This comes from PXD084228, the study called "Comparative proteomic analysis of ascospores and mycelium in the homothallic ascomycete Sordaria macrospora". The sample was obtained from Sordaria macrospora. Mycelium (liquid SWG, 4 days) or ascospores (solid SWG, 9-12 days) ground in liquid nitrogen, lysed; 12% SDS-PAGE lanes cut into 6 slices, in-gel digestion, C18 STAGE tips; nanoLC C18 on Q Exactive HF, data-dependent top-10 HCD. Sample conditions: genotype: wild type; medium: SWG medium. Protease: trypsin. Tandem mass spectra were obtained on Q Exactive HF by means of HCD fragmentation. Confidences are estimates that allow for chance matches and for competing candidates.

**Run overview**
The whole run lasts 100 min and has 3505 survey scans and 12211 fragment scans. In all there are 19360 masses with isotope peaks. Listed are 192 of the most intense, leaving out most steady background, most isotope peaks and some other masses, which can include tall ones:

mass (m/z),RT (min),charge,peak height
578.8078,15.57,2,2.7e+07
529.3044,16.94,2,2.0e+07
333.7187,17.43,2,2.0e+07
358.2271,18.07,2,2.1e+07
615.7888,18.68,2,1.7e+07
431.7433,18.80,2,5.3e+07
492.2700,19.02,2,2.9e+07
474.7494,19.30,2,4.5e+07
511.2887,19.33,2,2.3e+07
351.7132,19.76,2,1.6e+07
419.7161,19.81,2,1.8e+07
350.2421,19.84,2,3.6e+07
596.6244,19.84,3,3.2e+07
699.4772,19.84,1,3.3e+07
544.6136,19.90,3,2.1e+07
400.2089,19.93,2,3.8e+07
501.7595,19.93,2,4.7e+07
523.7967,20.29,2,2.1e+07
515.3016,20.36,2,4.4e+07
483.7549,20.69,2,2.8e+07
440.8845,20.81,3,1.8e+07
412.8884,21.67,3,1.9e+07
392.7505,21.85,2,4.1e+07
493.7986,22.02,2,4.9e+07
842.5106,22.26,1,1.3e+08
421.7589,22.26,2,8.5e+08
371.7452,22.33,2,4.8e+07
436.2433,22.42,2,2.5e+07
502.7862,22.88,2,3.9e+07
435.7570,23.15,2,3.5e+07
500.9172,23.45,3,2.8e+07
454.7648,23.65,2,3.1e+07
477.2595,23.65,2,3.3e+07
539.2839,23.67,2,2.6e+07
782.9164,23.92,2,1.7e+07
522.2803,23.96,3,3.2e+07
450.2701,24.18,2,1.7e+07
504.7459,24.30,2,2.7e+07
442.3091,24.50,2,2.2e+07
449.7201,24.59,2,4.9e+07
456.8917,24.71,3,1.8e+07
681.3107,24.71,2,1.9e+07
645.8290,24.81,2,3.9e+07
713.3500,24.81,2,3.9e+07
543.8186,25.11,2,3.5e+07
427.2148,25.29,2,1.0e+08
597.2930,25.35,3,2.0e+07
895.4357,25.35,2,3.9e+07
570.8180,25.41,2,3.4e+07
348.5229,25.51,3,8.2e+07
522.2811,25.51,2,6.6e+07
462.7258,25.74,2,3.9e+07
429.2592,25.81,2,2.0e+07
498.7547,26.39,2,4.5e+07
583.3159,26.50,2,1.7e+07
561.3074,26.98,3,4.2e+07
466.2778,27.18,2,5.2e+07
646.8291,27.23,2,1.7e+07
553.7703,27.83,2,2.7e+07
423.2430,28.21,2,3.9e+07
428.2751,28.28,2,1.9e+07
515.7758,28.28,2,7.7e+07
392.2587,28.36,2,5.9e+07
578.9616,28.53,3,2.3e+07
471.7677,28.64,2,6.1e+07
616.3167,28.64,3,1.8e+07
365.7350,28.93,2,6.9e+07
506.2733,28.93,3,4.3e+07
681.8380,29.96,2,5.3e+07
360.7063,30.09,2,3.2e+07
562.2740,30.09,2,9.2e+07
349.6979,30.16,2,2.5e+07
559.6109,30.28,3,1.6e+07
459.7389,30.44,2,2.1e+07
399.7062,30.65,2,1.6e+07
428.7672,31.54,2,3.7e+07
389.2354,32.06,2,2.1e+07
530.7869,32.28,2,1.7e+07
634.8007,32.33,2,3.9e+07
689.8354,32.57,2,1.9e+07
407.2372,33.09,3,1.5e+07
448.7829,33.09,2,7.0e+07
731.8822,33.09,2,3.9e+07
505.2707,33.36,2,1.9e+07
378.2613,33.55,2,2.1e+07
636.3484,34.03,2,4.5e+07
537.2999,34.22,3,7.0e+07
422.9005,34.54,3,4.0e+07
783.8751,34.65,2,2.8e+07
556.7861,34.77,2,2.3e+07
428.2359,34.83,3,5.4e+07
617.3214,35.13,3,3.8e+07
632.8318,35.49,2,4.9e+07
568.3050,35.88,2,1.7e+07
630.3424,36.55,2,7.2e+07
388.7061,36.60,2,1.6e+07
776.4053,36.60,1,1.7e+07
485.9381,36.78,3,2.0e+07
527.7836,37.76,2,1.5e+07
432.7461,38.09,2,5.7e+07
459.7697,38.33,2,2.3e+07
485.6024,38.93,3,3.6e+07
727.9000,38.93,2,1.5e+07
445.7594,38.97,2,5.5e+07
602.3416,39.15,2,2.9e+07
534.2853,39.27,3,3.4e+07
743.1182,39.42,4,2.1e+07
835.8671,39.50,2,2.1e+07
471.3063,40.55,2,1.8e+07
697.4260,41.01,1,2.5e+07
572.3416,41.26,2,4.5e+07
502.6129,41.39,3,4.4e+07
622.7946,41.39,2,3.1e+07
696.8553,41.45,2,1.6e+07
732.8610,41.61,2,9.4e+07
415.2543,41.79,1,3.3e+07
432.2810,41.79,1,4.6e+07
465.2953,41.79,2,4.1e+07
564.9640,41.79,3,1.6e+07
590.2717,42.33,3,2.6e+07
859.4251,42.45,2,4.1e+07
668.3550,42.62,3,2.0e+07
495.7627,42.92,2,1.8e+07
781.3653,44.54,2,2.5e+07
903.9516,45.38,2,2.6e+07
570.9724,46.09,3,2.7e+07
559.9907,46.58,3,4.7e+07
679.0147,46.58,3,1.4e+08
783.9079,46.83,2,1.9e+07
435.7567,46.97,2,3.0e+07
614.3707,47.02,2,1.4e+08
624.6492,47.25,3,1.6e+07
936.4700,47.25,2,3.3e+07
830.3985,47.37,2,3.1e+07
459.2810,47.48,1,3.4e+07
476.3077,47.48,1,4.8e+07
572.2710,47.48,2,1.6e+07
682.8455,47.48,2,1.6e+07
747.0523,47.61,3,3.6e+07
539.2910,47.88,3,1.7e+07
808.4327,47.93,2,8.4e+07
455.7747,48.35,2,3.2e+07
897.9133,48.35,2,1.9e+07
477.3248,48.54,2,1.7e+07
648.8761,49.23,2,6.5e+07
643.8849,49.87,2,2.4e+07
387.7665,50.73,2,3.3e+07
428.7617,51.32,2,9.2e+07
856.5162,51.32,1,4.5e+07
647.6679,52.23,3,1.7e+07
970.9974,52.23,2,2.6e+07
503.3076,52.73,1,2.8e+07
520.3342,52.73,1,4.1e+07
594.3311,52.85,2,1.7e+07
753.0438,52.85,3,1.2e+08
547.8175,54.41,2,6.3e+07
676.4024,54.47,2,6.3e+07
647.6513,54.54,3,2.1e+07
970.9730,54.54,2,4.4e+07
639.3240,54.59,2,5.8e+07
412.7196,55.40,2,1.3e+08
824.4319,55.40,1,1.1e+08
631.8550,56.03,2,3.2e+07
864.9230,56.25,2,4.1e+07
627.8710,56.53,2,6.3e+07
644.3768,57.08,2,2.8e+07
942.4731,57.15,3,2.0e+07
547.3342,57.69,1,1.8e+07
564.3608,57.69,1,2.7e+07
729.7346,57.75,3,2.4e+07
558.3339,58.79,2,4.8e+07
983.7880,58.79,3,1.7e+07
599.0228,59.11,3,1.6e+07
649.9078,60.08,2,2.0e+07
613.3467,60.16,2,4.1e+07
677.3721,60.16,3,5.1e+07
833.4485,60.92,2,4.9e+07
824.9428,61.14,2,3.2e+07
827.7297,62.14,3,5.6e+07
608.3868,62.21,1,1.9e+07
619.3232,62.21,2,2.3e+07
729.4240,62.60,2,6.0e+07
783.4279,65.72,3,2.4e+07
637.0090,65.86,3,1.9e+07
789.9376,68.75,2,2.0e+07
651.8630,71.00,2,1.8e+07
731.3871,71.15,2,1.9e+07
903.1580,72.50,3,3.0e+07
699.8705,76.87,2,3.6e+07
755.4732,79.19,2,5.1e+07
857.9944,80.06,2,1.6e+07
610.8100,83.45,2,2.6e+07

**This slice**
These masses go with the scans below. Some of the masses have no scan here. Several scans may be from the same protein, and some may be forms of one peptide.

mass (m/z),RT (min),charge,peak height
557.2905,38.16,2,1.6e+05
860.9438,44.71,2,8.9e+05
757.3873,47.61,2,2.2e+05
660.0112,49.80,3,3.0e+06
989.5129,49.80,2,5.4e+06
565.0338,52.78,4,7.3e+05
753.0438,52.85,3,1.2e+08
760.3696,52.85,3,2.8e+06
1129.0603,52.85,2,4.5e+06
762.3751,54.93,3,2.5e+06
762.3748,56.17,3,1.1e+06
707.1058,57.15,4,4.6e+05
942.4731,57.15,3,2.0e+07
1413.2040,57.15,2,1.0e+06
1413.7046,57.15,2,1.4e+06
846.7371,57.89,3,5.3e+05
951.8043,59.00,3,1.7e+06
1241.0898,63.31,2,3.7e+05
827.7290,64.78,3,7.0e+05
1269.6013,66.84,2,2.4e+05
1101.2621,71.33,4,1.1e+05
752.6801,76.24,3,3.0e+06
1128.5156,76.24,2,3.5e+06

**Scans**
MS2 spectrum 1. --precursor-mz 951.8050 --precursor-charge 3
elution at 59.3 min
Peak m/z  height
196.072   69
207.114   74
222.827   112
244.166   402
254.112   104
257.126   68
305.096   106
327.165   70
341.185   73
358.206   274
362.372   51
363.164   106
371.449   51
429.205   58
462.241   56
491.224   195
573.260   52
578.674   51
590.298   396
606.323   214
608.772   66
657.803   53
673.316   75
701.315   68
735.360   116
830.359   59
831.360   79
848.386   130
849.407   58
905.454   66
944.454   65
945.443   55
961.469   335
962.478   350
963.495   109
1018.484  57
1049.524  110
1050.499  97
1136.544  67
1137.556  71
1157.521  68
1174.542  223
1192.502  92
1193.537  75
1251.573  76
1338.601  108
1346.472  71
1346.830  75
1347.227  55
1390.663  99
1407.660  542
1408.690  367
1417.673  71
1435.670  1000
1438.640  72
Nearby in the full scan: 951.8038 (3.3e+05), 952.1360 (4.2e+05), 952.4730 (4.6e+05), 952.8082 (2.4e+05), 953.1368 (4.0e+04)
What each peak is: 207.114 (a2) | 244.166 (y2) | 257.126 (QQ internal) | 341.185 (y3-NH3) | 358.206 (y3) | 363.164 (b3) | 491.224 (b4) | 573.260 (b5-NH3) | 590.298 (b5) | 606.323 (y5) | 735.360 (y6) | 830.359 (b8-H2O) | 831.360 (b8-NH3) | 848.386 (b8) | 905.454 (y8) | 944.454 (b9-NH3) | 961.469 (b9) | 962.478 (y9) | 1018.484 (b10) | 1049.524 (y10) | 1136.544 (y11) | 1137.556 (y11+i) | 1174.542 (b12-H2O) | 1251.573 (y12) | 1338.601 (y13) | 1417.673 (y14-H2O) | 1435.670 (y14)
Peptide candidates:
- YAQQVSGNIGSSLIPSS(+27.99)SSGGIETFNPK, 65%
- YAQQVSGNIGSSLIPS(+27.99)SSSGGIETFNPK, 10%
- YAQQVSGNIGSSLIPSSS(+27.99)SGGIETFNPK, 10%
The peaks do not settle the modification site.

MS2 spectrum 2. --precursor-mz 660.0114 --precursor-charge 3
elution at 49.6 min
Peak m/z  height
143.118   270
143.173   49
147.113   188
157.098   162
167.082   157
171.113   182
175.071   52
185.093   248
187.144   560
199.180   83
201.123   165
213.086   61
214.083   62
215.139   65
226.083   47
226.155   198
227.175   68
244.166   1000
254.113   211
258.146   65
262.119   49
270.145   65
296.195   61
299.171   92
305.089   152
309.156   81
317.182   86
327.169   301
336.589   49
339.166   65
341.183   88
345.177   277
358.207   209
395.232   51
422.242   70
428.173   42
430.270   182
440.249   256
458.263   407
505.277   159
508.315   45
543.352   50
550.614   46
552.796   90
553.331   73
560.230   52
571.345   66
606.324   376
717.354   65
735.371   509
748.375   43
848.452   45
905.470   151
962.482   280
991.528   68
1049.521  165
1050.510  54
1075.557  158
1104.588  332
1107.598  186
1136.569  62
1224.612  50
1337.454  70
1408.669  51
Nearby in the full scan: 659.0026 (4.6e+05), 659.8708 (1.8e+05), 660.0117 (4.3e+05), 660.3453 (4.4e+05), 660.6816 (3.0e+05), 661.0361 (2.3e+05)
What each peak is: 143.118 (a2) | 147.113 (y1) | 157.098 (PS-CO internal) | 167.082 (PS-H2O internal) | 171.113 (b2) | 175.071 (SS internal) | 185.093 (PS internal) | 199.180 (LI-CO internal) | 201.123 (SL internal) | 226.155 (y2-H2O) | 227.175 (LI internal) | 244.166 (y2) | 258.146 (b3) | 262.119 (FN internal) | 317.182 (a4) | 327.169 (b4-H2O) | 341.183 (y3-NH3) | 345.177 (b4) | 358.207 (y3) | 440.249 (b5-H2O) | 458.263 (b5) | 505.277 (y4) | 543.352 (a6) | 553.331 (b6-H2O) | 571.345 (b6) | 606.324 (y5) | 717.354 (y6-H2O) | 735.371 (y6) | 848.452 (y7) | 905.470 (y8) | 962.482 (y9) | 1049.521 (y10) | 1136.569 (y11)
Peptide candidates:
- IGSSLIPSSSSGGIETFNPK, 99%

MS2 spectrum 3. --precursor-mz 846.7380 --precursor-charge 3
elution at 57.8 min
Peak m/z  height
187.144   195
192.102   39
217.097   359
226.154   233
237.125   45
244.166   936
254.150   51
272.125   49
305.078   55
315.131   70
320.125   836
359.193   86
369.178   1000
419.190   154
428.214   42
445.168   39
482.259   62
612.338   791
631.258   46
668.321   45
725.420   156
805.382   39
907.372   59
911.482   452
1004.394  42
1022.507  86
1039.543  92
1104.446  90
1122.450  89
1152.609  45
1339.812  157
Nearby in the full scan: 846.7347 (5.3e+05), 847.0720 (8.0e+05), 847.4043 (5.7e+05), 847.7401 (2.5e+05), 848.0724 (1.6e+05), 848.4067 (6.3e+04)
What each peak is: 226.154 (y2-H2O) | 244.166 (y2) | 254.150 (PGV internal) | 272.125 (GVD internal) | 315.131 (QGE internal) | 320.125 (b2) | 359.193 (y3) | 369.178 (PGVD internal) | 419.190 (b3) | 428.214 (LQGE internal) | 612.338 (y6) | 725.420 (y7) | 907.372 (b7) | 911.482 (y9) | 1004.394 (b8-NH3) | 1022.507 (y10-NH3) | 1039.543 (y10) | 1104.446 (b9-H2O) | 1122.450 (b9)
Peptide candidates:
- (+57.02)-FDVTEEENTYTLQGELPGVDPK, 55%
- FD(+57.02)VTEEENTYTLQGELPGVDPK, 15%
The peaks do not settle the modification site.

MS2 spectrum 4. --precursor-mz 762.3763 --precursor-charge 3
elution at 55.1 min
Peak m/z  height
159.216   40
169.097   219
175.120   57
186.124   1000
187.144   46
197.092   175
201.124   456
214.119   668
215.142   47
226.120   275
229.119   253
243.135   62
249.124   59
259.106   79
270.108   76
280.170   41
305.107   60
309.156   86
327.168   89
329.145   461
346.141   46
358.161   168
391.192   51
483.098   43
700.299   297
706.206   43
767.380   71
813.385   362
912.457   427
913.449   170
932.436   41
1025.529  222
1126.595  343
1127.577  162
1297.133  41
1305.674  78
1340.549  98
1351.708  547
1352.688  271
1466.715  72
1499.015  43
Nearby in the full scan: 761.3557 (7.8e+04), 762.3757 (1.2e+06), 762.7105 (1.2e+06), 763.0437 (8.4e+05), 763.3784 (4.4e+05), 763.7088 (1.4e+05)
What each peak is: 175.120 (y1) | 186.124 (a2) | 197.092 (b2-NH3) | 201.124 (DI-CO internal) | 214.119 (b2) | 226.120 (PQ internal) | 229.119 (DI internal) | 243.135 (IE internal) | 249.124 (FT internal) | 309.156 (PQT-H2O internal) | 327.168 (PQT internal) | 329.145 (b3) | 358.161 (DIE internal) | 391.192 (y3) | 700.299 (y6) | 813.385 (y7) | 912.457 (y8) | 913.449 (y16-H2O^2) | 1025.529 (y9) | 1126.595 (y10) | 1351.708 (y12) | 1466.715 (y13)
Peptide candidates:
- NVDIEFTDPQTLVIS(+27.99)GHSER, 80%
- NVDIEFTDPQTLVISGHS(+27.99)ER, 5%
The peaks do not settle the modification site.

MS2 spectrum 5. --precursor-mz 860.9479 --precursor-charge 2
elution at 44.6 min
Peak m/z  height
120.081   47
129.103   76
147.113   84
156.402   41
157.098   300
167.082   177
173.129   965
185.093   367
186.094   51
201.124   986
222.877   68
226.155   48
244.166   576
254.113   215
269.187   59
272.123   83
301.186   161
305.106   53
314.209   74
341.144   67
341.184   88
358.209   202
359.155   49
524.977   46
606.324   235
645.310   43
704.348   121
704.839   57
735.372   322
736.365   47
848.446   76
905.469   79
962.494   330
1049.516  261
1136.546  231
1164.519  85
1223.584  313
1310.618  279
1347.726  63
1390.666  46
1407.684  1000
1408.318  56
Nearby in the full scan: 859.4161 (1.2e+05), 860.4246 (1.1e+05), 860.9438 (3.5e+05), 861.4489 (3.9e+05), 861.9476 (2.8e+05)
Compared with scan 2, the neutral mass is about 257.13 Da lighter. Shared peaks include that scan's y3, y5, y6, y7, y8, y9, y10 and y11. Shifted by that mass: scan 2's b6 to 314.209 (b3 here).
What each peak is: 120.081 (F immonium) | 129.103 (y1-H2O) | 147.113 (y1) | 157.098 (PS-CO internal) | 167.082 (PS-H2O internal) | 173.129 (a2) | 185.093 (PS internal) | 186.094 (PS internal+i) | 201.124 (b2) | 226.155 (y2-H2O) | 244.166 (y2) | 254.113 (PSS-H2O internal) | 272.123 (PSS internal) | 314.209 (b3) | 341.184 (y3-NH3) | 358.209 (y3) | 359.155 (PSSS internal) | 606.324 (y5) | 704.348 (y14^2) | 735.372 (y6) | 848.446 (y7) | 905.469 (y8) | 962.494 (y9) | 1049.516 (y10) | 1136.546 (y11) | 1223.584 (y12) | 1310.618 (y13) | 1390.666 (y14-NH3) | 1407.684 (y14)
Peptide candidates:
- SLIPSSSSGGIETFNPK, 99%

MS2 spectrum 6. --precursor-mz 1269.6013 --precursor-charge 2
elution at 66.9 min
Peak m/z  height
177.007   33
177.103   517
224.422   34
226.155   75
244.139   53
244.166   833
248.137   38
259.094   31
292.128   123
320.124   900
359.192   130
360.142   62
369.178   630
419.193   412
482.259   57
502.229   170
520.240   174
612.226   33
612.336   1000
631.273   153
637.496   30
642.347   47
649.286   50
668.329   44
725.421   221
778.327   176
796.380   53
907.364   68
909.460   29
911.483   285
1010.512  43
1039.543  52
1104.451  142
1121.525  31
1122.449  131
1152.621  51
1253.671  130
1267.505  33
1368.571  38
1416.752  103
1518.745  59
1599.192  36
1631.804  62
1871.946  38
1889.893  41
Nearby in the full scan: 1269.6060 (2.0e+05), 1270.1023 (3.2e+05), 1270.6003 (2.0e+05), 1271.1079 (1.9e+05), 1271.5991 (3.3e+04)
What each peak is: 177.103 (a1) | 226.155 (y2-H2O) | 244.166 (y2) | 259.094 (EE internal) | 292.128 (a2) | 320.124 (b2) | 359.192 (y3) | 360.142 (TEE internal) | 369.178 (PGVD internal) | 419.193 (b3) | 502.229 (b4-H2O) | 520.240 (b4) | 612.336 (y6) | 631.273 (b5-H2O) | 649.286 (b5) | 725.421 (y7) | 778.327 (b6) | 907.364 (b7) | 911.483 (y9) | 1039.543 (y10) | 1104.451 (b9-H2O) | 1122.449 (b9) | 1152.621 (y11) | 1253.671 (y12) | 1267.505 (b10-H2O) | 1368.571 (b11-H2O) | 1416.752 (y13) | 1631.804 (y15) | 1889.893 (y17)
Peptide candidates:
- (+57.02)-FDVTEEENTYTLQGELPGVDPK, 70%

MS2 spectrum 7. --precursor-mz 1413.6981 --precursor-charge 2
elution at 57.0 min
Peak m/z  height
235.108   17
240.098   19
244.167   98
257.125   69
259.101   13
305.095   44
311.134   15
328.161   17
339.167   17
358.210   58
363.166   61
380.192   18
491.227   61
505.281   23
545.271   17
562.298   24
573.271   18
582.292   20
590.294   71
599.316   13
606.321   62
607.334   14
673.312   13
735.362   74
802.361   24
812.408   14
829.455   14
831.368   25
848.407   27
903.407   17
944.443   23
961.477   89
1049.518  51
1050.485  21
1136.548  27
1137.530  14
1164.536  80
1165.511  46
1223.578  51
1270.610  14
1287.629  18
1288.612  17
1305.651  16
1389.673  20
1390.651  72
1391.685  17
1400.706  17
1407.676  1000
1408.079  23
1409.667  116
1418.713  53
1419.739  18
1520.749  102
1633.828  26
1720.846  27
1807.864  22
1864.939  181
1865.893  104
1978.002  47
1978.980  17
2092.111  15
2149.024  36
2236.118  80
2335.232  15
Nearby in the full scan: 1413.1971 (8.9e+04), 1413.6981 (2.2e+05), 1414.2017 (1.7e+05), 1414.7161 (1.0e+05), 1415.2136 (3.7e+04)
What each peak is: 235.108 (b2) | 244.167 (y2) | 257.125 (QQ internal) | 259.101 (SGN internal) | 328.161 (AQQ internal) | 358.210 (y3) | 363.166 (b3) | 491.227 (b4) | 505.281 (y4) | 562.298 (a5) | 573.271 (b5-NH3) | 590.294 (b5) | 606.321 (y5) | 735.362 (y6) | 831.368 (b8-NH3) | 944.443 (b9-NH3) | 961.477 (b9) | 1049.518 (y10) | 1136.548 (y11) | 1223.578 (y12) | 1287.629 (b13-H2O) | 1288.612 (b13-NH3) | 1305.651 (b13) | 1389.673 (y14-H2O) | 1390.651 (y14-NH3) | 1400.706 (b14-H2O) | 1407.676 (y14) | 1418.713 (b14) | 1520.749 (y15) | 1633.828 (y16) | 1720.846 (y17) | 1864.939 (y19) | 1978.002 (y20) | 2236.118 (y23)
Peptide candidates:
- YAQQVSGNIGSSLIPSSSSGGIETFNPK via the M+1 peak, 99%

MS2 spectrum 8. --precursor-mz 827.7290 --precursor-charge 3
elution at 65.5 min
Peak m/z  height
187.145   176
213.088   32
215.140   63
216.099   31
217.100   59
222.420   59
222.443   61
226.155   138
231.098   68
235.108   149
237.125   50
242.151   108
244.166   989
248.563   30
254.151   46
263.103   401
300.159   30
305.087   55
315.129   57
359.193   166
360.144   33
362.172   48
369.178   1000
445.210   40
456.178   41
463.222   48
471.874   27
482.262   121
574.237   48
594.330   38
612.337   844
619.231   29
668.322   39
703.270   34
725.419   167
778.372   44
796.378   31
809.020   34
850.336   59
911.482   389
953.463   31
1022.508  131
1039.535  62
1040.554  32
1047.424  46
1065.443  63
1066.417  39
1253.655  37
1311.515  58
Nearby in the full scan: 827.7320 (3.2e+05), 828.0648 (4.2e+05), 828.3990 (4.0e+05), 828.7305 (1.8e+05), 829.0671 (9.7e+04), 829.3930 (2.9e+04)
What each peak is: 187.145 (TL-CO internal) | 213.088 (DP internal) | 215.140 (TL internal) | 216.099 (NT internal) | 226.155 (y2-H2O) | 231.098 (TE internal) | 235.108 (a2) | 242.151 (LQ internal) | 244.166 (y2) | 254.151 (PGV internal) | 263.103 (b2) | 315.129 (QGE internal) | 359.193 (y3) | 362.172 (b3) | 369.178 (PGVD internal) | 445.210 (b4-H2O) | 463.222 (b4) | 594.330 (y6-H2O) | 612.337 (y6) | 725.419 (y7) | 850.336 (b7) | 911.482 (y9) | 1022.508 (y10-NH3) | 1039.535 (y10) | 1047.424 (b9-H2O) | 1065.443 (b9)
Peptide candidates:
- FDVTEEENTYTLQGELPGVDPK, 99%

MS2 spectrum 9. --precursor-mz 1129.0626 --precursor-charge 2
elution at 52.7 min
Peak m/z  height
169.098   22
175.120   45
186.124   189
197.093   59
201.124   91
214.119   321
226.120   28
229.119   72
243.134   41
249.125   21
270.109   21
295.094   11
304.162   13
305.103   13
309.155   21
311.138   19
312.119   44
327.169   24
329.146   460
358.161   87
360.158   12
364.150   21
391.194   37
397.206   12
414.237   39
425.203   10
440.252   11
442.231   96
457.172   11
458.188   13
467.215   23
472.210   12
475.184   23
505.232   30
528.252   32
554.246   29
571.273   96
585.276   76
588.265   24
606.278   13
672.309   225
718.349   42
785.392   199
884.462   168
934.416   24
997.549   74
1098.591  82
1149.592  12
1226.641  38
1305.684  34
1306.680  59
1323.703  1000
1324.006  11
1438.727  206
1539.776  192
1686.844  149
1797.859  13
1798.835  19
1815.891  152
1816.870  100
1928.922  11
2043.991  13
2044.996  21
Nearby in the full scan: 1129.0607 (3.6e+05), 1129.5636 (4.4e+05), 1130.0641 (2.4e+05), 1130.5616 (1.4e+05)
What each peak is: 175.120 (y1) | 186.124 (a2) | 197.093 (b2-NH3) | 201.124 (IS internal) | 214.119 (b2) | 226.120 (PQ internal) | 229.119 (DI internal) | 243.134 (IE internal) | 249.125 (FT internal) | 304.162 (y2) | 309.155 (PQT-H2O internal) | 311.138 (b3-H2O) | 312.119 (b3-NH3) | 327.169 (PQT internal) | 329.146 (b3) | 358.161 (DIE internal) | 364.150 (FTD internal) | 391.194 (y3) | 414.237 (a4) | 425.203 (b4-NH3) | 440.252 (PQTL internal) | 442.231 (b4) | 505.232 (DIEF internal) | 528.252 (y4) | 554.246 (b5-NH3) | 571.273 (b5) | 585.276 (y5) | 672.309 (y6) | 718.349 (b6) | 785.392 (y7) | 884.462 (y8) | 934.416 (b8) | 997.549 (y9) | 1098.591 (y10) | 1226.641 (y11) | 1305.684 (y12-H2O) | 1306.680 (y12-NH3) | 1323.703 (y12) | 1438.727 (y13) | 1539.776 (y14) | 1686.844 (y15) | 1797.859 (y16-H2O) | 1815.891 (y16) | 2043.991 (y18) | 2044.996 (y18+i)
Peptide candidates:
- NVDIEFTDPQTLVISGHSER, 99%

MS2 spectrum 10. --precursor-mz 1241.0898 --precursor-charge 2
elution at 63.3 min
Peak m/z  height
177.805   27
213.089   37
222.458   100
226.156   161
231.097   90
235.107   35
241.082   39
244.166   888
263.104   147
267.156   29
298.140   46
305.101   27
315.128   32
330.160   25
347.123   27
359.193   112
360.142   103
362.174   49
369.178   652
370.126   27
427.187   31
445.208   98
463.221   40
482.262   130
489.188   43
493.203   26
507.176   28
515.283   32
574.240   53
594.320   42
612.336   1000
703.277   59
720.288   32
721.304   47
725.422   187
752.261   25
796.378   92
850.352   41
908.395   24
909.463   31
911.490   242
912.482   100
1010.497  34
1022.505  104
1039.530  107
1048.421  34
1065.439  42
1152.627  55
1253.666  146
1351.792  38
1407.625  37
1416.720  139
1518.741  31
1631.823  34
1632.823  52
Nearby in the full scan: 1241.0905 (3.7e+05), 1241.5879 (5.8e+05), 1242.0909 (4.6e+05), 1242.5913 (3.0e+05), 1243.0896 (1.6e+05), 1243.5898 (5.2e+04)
Same neutral mass as scan 8, at another charge, but 2 min earlier. The peaks in common include scan 8's b7, b9, y2, y3, y6, y7, y9 and y10.
What each peak is: 213.089 (DP internal) | 226.156 (y2-H2O) | 231.097 (TE internal) | 235.107 (a2) | 244.166 (y2) | 263.104 (b2) | 315.128 (QGE internal) | 359.193 (y3) | 360.142 (TEE internal) | 362.174 (b3) | 369.178 (PGVD internal) | 445.208 (b4-H2O) | 463.221 (b4) | 515.283 (y5) | 574.240 (b5-H2O) | 594.320 (y6-H2O) | 612.336 (y6) | 721.304 (b6) | 725.422 (y7) | 850.352 (b7) | 911.490 (y9) | 1022.505 (y10-NH3) | 1039.530 (y10) | 1048.421 (b9-NH3) | 1065.439 (b9) | 1152.627 (y11) | 1253.666 (y12) | 1416.720 (y13) | 1631.823 (y15) | 1632.823 (y15+i)
Peptide candidates:
- FDVTEEENTYTLQGELPGVDPK, 99%

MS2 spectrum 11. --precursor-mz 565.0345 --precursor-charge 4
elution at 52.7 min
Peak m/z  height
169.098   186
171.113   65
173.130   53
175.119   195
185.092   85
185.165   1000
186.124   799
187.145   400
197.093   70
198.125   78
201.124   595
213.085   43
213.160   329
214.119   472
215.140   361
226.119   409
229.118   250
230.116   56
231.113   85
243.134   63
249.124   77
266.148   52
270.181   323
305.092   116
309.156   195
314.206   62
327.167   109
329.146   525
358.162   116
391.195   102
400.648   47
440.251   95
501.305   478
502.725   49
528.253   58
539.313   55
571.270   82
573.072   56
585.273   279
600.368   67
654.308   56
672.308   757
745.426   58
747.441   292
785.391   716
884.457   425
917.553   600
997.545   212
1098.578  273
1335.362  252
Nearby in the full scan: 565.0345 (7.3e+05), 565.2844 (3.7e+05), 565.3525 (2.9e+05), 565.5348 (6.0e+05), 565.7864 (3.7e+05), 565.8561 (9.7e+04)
Same neutral mass as scan 9, at another charge and at about the same time. Shared peaks include that scan's y1, y3, y4, y5, y6, y7, y8 and y9.
What each peak is: 173.130 (IS-CO internal) | 175.119 (y1) | 185.092 (DP-CO internal) | 186.124 (a2) | 187.145 (TL-CO internal) | 197.093 (b2-NH3) | 198.125 (PQ-CO internal) | 201.124 (IS internal) | 213.085 (DP internal) | 214.119 (b2) | 215.140 (TL internal) | 226.119 (PQ internal) | 229.118 (DI internal) | 230.116 (QT internal) | 231.113 (FT-H2O internal) | 243.134 (IE internal) | 249.124 (FT internal) | 309.156 (PQT-H2O internal) | 314.206 (TLV internal) | 327.167 (PQT internal) | 329.146 (b3) | 358.162 (DIE internal) | 391.195 (y3) | 440.251 (PQTL internal) | 528.253 (y4) | 571.270 (b5) | 585.273 (y5) | 672.308 (y6) | 785.391 (y7) | 884.457 (y8) | 997.545 (y9)
Peptide candidates:
- NVDIEFTDPQTLVISGHSER, 99%
Probable second peptide in the scan: VIGIFVPSVAK (2+), giving 213.160 (b2) | 270.181 (b3) | 501.305 (y5) | 600.368 (y6) | 747.441 (y7) | 917.553 (y9)

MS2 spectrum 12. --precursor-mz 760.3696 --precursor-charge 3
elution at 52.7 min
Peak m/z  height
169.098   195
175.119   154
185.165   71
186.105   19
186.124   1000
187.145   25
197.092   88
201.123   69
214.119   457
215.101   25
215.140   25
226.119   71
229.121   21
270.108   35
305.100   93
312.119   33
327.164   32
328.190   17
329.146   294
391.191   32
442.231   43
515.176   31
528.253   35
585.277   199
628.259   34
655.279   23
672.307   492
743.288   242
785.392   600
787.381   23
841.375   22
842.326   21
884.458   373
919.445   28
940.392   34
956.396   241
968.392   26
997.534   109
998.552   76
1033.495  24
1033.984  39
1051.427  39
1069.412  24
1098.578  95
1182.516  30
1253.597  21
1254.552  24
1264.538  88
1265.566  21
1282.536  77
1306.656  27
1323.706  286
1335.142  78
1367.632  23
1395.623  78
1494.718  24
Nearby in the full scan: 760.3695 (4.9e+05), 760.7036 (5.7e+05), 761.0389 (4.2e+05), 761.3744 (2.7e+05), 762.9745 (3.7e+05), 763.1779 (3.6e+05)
Relative to scan 9, this peptide measures about 21.98 Da heavier. Shared peaks include scan 9's y4, y5, y6, y7, y8, y9, y10 and y12. Shifted by that mass: scan 9's b8 to 956.396.
What each peak is: 175.119 (y1) | 186.124 (a2) | 187.145 (TL-CO internal) | 197.092 (b2-NH3) | 201.123 (IS internal) | 214.119 (b2) | 215.101 (VD internal) | 215.140 (TL internal) | 226.119 (PQ internal) | 312.119 (b3-NH3) | 327.164 (PQT internal) | 328.190 (VDI internal) | 329.146 (b3) | 391.191 (y3) | 442.231 (b4) | 515.176 (E(+21.98)FTD internal) | 528.253 (y4) | 585.277 (y5) | 655.279 (y6-NH3) | 672.307 (y6) | 785.392 (y7) | 841.375 (b7) | 884.458 (y8) | 919.445 (y16^2) | 956.396 (b8) | 997.534 (y9) | 1033.495 (y18^2) | 1098.578 (y10) | 1264.538 (b11-H2O) | 1323.706 (y12) | 1395.623 (b12) | 1494.718 (b13)
Peptide candidates:
- NVDIEFTDPQTLVISGHSER, carrying a sodium ion in place of a proton (+21.982 Da) at an undetermined site, 90%

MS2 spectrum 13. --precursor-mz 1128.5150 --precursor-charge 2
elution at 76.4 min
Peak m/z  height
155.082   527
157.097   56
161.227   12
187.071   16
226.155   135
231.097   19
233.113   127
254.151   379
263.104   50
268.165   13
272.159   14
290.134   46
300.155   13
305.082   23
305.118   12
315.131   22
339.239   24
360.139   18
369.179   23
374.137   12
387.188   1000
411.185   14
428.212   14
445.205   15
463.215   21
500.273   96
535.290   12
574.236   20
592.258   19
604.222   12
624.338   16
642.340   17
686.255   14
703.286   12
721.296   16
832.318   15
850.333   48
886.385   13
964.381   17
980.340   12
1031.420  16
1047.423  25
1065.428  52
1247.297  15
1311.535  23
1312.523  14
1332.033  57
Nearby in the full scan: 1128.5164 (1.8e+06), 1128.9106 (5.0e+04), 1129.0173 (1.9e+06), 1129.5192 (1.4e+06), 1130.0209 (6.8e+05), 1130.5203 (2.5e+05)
Against scan 10, this peptide measures about 225.15 Da lighter. Shared peaks include that scan's b2, b4, b6, b7 and b9. Moved by the same mass: scan 10's y5 to 290.134 (y3 here), y6 to 387.188 (y4 here), y7 to 500.273 (y5 here).
What each peak is: 155.082 (PG internal) | 157.097 (GV internal) | 187.071 (GE internal) | 231.097 (TE internal) | 233.113 (y2) | 254.151 (PGV internal) | 263.104 (b2) | 268.165 (LPG internal) | 290.134 (y3) | 300.155 (GEL internal) | 315.131 (QGE internal) | 360.139 (TEE internal) | 369.179 (y4-H2O) | 387.188 (y4) | 428.212 (LQGE internal) | 445.205 (b4-H2O) | 463.215 (b4) | 500.273 (y5) | 574.236 (b5-H2O) | 592.258 (b5) | 703.286 (b6-H2O) | 721.296 (b6) | 832.318 (b7-H2O) | 850.333 (b7) | 964.381 (b8) | 1047.423 (b9-H2O) | 1065.428 (b9) | 1311.535 (b11-H2O) | 1312.523 (b11-NH3)
Peptide candidates:
- FDVTEEENTYTLQGELPGVD, 99%

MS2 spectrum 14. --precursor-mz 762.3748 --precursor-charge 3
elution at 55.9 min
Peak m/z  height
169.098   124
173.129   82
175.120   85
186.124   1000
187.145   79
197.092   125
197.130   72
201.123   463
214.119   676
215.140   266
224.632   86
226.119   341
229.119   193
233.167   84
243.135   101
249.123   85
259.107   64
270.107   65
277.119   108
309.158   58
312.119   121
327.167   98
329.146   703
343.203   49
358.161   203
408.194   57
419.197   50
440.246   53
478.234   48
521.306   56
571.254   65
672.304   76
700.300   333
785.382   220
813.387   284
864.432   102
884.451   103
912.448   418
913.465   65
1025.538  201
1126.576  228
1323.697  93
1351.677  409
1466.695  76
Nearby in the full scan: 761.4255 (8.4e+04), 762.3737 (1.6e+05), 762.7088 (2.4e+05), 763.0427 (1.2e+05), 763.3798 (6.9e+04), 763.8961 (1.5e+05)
Compared with scan 9, the neutral mass is about 27.99 Da heavier. The peaks in common include scan 9's b2, b3 and y1. Moved by the same mass: scan 9's y3 to 419.197, y6 to 700.300, y7 to 813.387, y8 to 912.448, y9 to 1025.538.
What each peak is: 173.129 (IS-CO internal) | 175.120 (y1) | 186.124 (a2) | 187.145 (TL-CO internal) | 197.092 (b2-NH3) | 197.130 (TL-H2O internal) | 201.123 (IS internal) | 214.119 (b2) | 215.140 (TL internal) | 226.119 (PQ internal) | 229.119 (DI internal) | 243.135 (IE internal) | 249.123 (FT internal) | 259.107 (EF-H2O internal) | 277.119 (EF internal) | 309.158 (PQT-H2O internal) | 312.119 (b3-NH3) | 327.167 (PQT internal) | 329.146 (b3) | 358.161 (DIE internal) | 419.197 (y3) | 700.300 (y6) | 813.387 (y7) | 912.448 (y8) | 1025.538 (y9) | 1126.576 (y10) | 1351.677 (y12) | 1466.695 (y13)
Peptide candidates:
- NVDIEFTDPQTLVISGHS(+27.99)ER, 65%
- NVDIEFTDPQTLVIS(+27.99)GHSER, 25%
The peaks do not settle the modification site.

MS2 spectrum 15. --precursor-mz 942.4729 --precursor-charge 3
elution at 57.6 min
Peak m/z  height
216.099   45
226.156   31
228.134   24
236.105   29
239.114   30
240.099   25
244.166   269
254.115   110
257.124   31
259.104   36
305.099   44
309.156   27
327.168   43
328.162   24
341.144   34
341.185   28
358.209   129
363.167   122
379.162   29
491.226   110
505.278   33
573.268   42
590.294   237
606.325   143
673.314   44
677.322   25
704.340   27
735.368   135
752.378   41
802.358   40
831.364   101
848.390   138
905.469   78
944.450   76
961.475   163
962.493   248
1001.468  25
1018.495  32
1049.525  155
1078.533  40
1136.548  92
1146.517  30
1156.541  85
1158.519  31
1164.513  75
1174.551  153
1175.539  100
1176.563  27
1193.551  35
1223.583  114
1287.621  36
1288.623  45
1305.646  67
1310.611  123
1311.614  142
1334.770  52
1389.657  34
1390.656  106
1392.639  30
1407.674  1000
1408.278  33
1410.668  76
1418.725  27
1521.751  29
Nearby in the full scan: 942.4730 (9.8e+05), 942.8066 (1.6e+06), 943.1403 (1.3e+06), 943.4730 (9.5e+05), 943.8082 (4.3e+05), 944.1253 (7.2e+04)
Compared with scan 2, the neutral mass is about 847.38 Da heavier. The peaks in common include scan 2's y3, y4, y5, y6, y8, y9, y10 and y11. Shifted by that mass: scan 2's b2 to 1018.495 (b10 here), b5 to 1305.646 (b13 here), b6 to 1418.725 (b14 here).
What each peak is: 226.156 (y2-H2O) | 228.134 (QV internal) | 244.166 (y2) | 257.124 (QQ internal) | 259.104 (SGN internal) | 328.162 (AQQ internal) | 341.185 (y3-NH3) | 358.209 (y3) | 363.167 (b3) | 491.226 (b4) | 505.278 (y4) | 573.268 (b5-NH3) | 590.294 (b5) | 606.325 (y5) | 677.322 (b6) | 704.340 (y14^2) | 735.368 (y6) | 752.378 (y15-NH3^2) | 831.364 (b8-NH3) | 848.390 (b8) | 905.469 (y8) | 944.450 (b9-NH3) | 961.475 (b9) | 962.493 (y9) | 1001.468 (b10-NH3) | 1018.495 (b10) | 1049.525 (y10) | 1136.548 (y11) | 1174.551 (b12-H2O) | 1175.539 (b12-NH3) | 1223.583 (y12) | 1287.621 (b13-H2O) | 1288.623 (b13-NH3) | 1305.646 (b13) | 1310.611 (y13) | 1311.614 (y13+i) | 1389.657 (y14-H2O) | 1390.656 (y14-NH3) | 1407.674 (y14) | 1418.725 (b14)
Peptide candidates:
- YAQQVSGNIGSSLIPSSSSGGIETFNPK, 99%

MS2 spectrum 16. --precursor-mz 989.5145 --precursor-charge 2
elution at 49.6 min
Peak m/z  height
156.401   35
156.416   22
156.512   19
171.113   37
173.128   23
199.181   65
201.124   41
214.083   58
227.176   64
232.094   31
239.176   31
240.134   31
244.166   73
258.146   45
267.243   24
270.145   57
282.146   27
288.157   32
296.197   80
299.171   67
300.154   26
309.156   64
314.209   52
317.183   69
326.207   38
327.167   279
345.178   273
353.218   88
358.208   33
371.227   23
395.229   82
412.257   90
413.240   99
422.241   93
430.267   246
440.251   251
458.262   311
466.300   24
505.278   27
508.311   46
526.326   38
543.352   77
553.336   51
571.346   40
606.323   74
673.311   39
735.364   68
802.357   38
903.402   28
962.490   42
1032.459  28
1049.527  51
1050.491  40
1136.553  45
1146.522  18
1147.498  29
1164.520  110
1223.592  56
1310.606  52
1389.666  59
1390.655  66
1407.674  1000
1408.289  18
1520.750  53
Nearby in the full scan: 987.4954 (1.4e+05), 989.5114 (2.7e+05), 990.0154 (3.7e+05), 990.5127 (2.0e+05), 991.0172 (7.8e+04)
Same neutral mass as scan 2, at another charge and at about the same time. Recurring here: scan 2's y2, y3, y4, y5, y6, y9, y10 and y11.
What each peak is: 171.113 (b2) | 173.128 (SL-CO internal) | 199.181 (LI-CO internal) | 201.124 (SL internal) | 214.083 (GSS-H2O internal) | 227.176 (LI internal) | 232.094 (GSS internal) | 240.134 (b3-H2O) | 244.166 (y2) | 258.146 (b3) | 270.145 (SSL-H2O internal) | 282.146 (GIE-H2O internal) | 288.157 (SSL internal) | 296.197 (SLI-H2O internal) | 300.154 (GIE internal) | 314.209 (SLI internal) | 317.183 (a4) | 327.167 (b4-H2O) | 345.178 (b4) | 358.208 (y3) | 430.267 (a5) | 440.251 (b5-H2O) | 458.262 (b5) | 505.278 (y4) | 543.352 (a6) | 553.336 (b6-H2O) | 571.346 (b6) | 606.323 (y5) | 735.364 (y6) | 962.490 (y9) | 1049.527 (y10) | 1136.553 (y11) | 1223.592 (y12) | 1310.606 (y13) | 1389.666 (y14-H2O) | 1390.655 (y14-NH3) | 1407.674 (y14) | 1520.750 (y15)
Peptide candidates:
- IGSSLIPSSSSGGIETFNPK, 99%

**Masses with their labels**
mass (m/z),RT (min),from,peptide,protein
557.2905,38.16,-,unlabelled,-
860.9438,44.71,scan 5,SLIPSSSSGGIETFNPK,SHSP domain-containing protein (A0A8S8ZPG0)
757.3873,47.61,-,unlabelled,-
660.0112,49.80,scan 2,IGSSLIPSSSSGGIETFNPK,SHSP domain-containing protein (A0A8S8ZPG0)
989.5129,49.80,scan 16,IGSSLIPSSSSGGIETFNPK,SHSP domain-containing protein (A0A8S8ZPG0)
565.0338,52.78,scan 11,NVDIEFTDPQTLVISGHSER,SHSP domain-containing protein (A0A8S8ZPG0)
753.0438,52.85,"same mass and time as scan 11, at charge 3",NVDIEFTDPQTLVISGHSER,SHSP domain-containing protein (A0A8S8ZPG0)
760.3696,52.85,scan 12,NVDIEFTDPQTLVISGHSER + a sodium ion in place of a proton (+21.982 Da) (site open),SHSP domain-containing protein (A0A8S8ZPG0)
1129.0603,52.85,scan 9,NVDIEFTDPQTLVISGHSER,SHSP domain-containing protein (A0A8S8ZPG0)
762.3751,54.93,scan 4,NVDIEFTDPQTLVIS(+27.99)GHSER (site uncertain),SHSP domain-containing protein (A0A8S8ZPG0)
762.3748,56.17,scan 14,NVDIEFTDPQTLVISGHS(+27.99)ER (site uncertain),SHSP domain-containing protein (A0A8S8ZPG0)
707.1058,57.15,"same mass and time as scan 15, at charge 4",YAQQVSGNIGSSLIPSSSSGGIETFNPK,SHSP domain-containing protein (A0A8S8ZPG0)
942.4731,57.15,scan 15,YAQQVSGNIGSSLIPSSSSGGIETFNPK,SHSP domain-containing protein (A0A8S8ZPG0)
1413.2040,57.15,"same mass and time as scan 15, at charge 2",YAQQVSGNIGSSLIPSSSSGGIETFNPK,SHSP domain-containing protein (A0A8S8ZPG0)
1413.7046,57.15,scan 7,YAQQVSGNIGSSLIPSSSSGGIETFNPK via the M+1 peak,SHSP domain-containing protein (A0A8S8ZPG0)
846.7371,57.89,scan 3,(+57.02)-FDVTEEENTYTLQGELPGVDPK (uncertain),"SHSP domain-containing protein (A0A8S8ZPG0), if the peptide is right"
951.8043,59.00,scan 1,YAQQVSGNIGSSLIPSS(+27.99)SSGGIETFNPK (site uncertain),SHSP domain-containing protein (A0A8S8ZPG0)
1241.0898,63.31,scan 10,FDVTEEENTYTLQGELPGVDPK,SHSP domain-containing protein (A0A8S8ZPG0)
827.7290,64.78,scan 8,FDVTEEENTYTLQGELPGVDPK,SHSP domain-containing protein (A0A8S8ZPG0)
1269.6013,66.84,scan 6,(+57.02)-FDVTEEENTYTLQGELPGVDPK (uncertain),"SHSP domain-containing protein (A0A8S8ZPG0), if the peptide is right"
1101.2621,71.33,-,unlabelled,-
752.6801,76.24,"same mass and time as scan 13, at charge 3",FDVTEEENTYTLQGELPGVD,SHSP domain-containing protein (A0A8S8ZPG0)
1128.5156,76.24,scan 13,FDVTEEENTYTLQGELPGVD,SHSP domain-containing protein (A0A8S8ZPG0)

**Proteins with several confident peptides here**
- Scans 1, 2, 4, 5, 7, 8, 9, 10, 11, 12, 13, 14, 15 and 16: 6 peptides of SHSP domain-containing protein (SMACR_09240, A0A8S8ZPG0). These scans cover residues 34-103 of its 208 residues. Scans 3 and 6 may belong here too.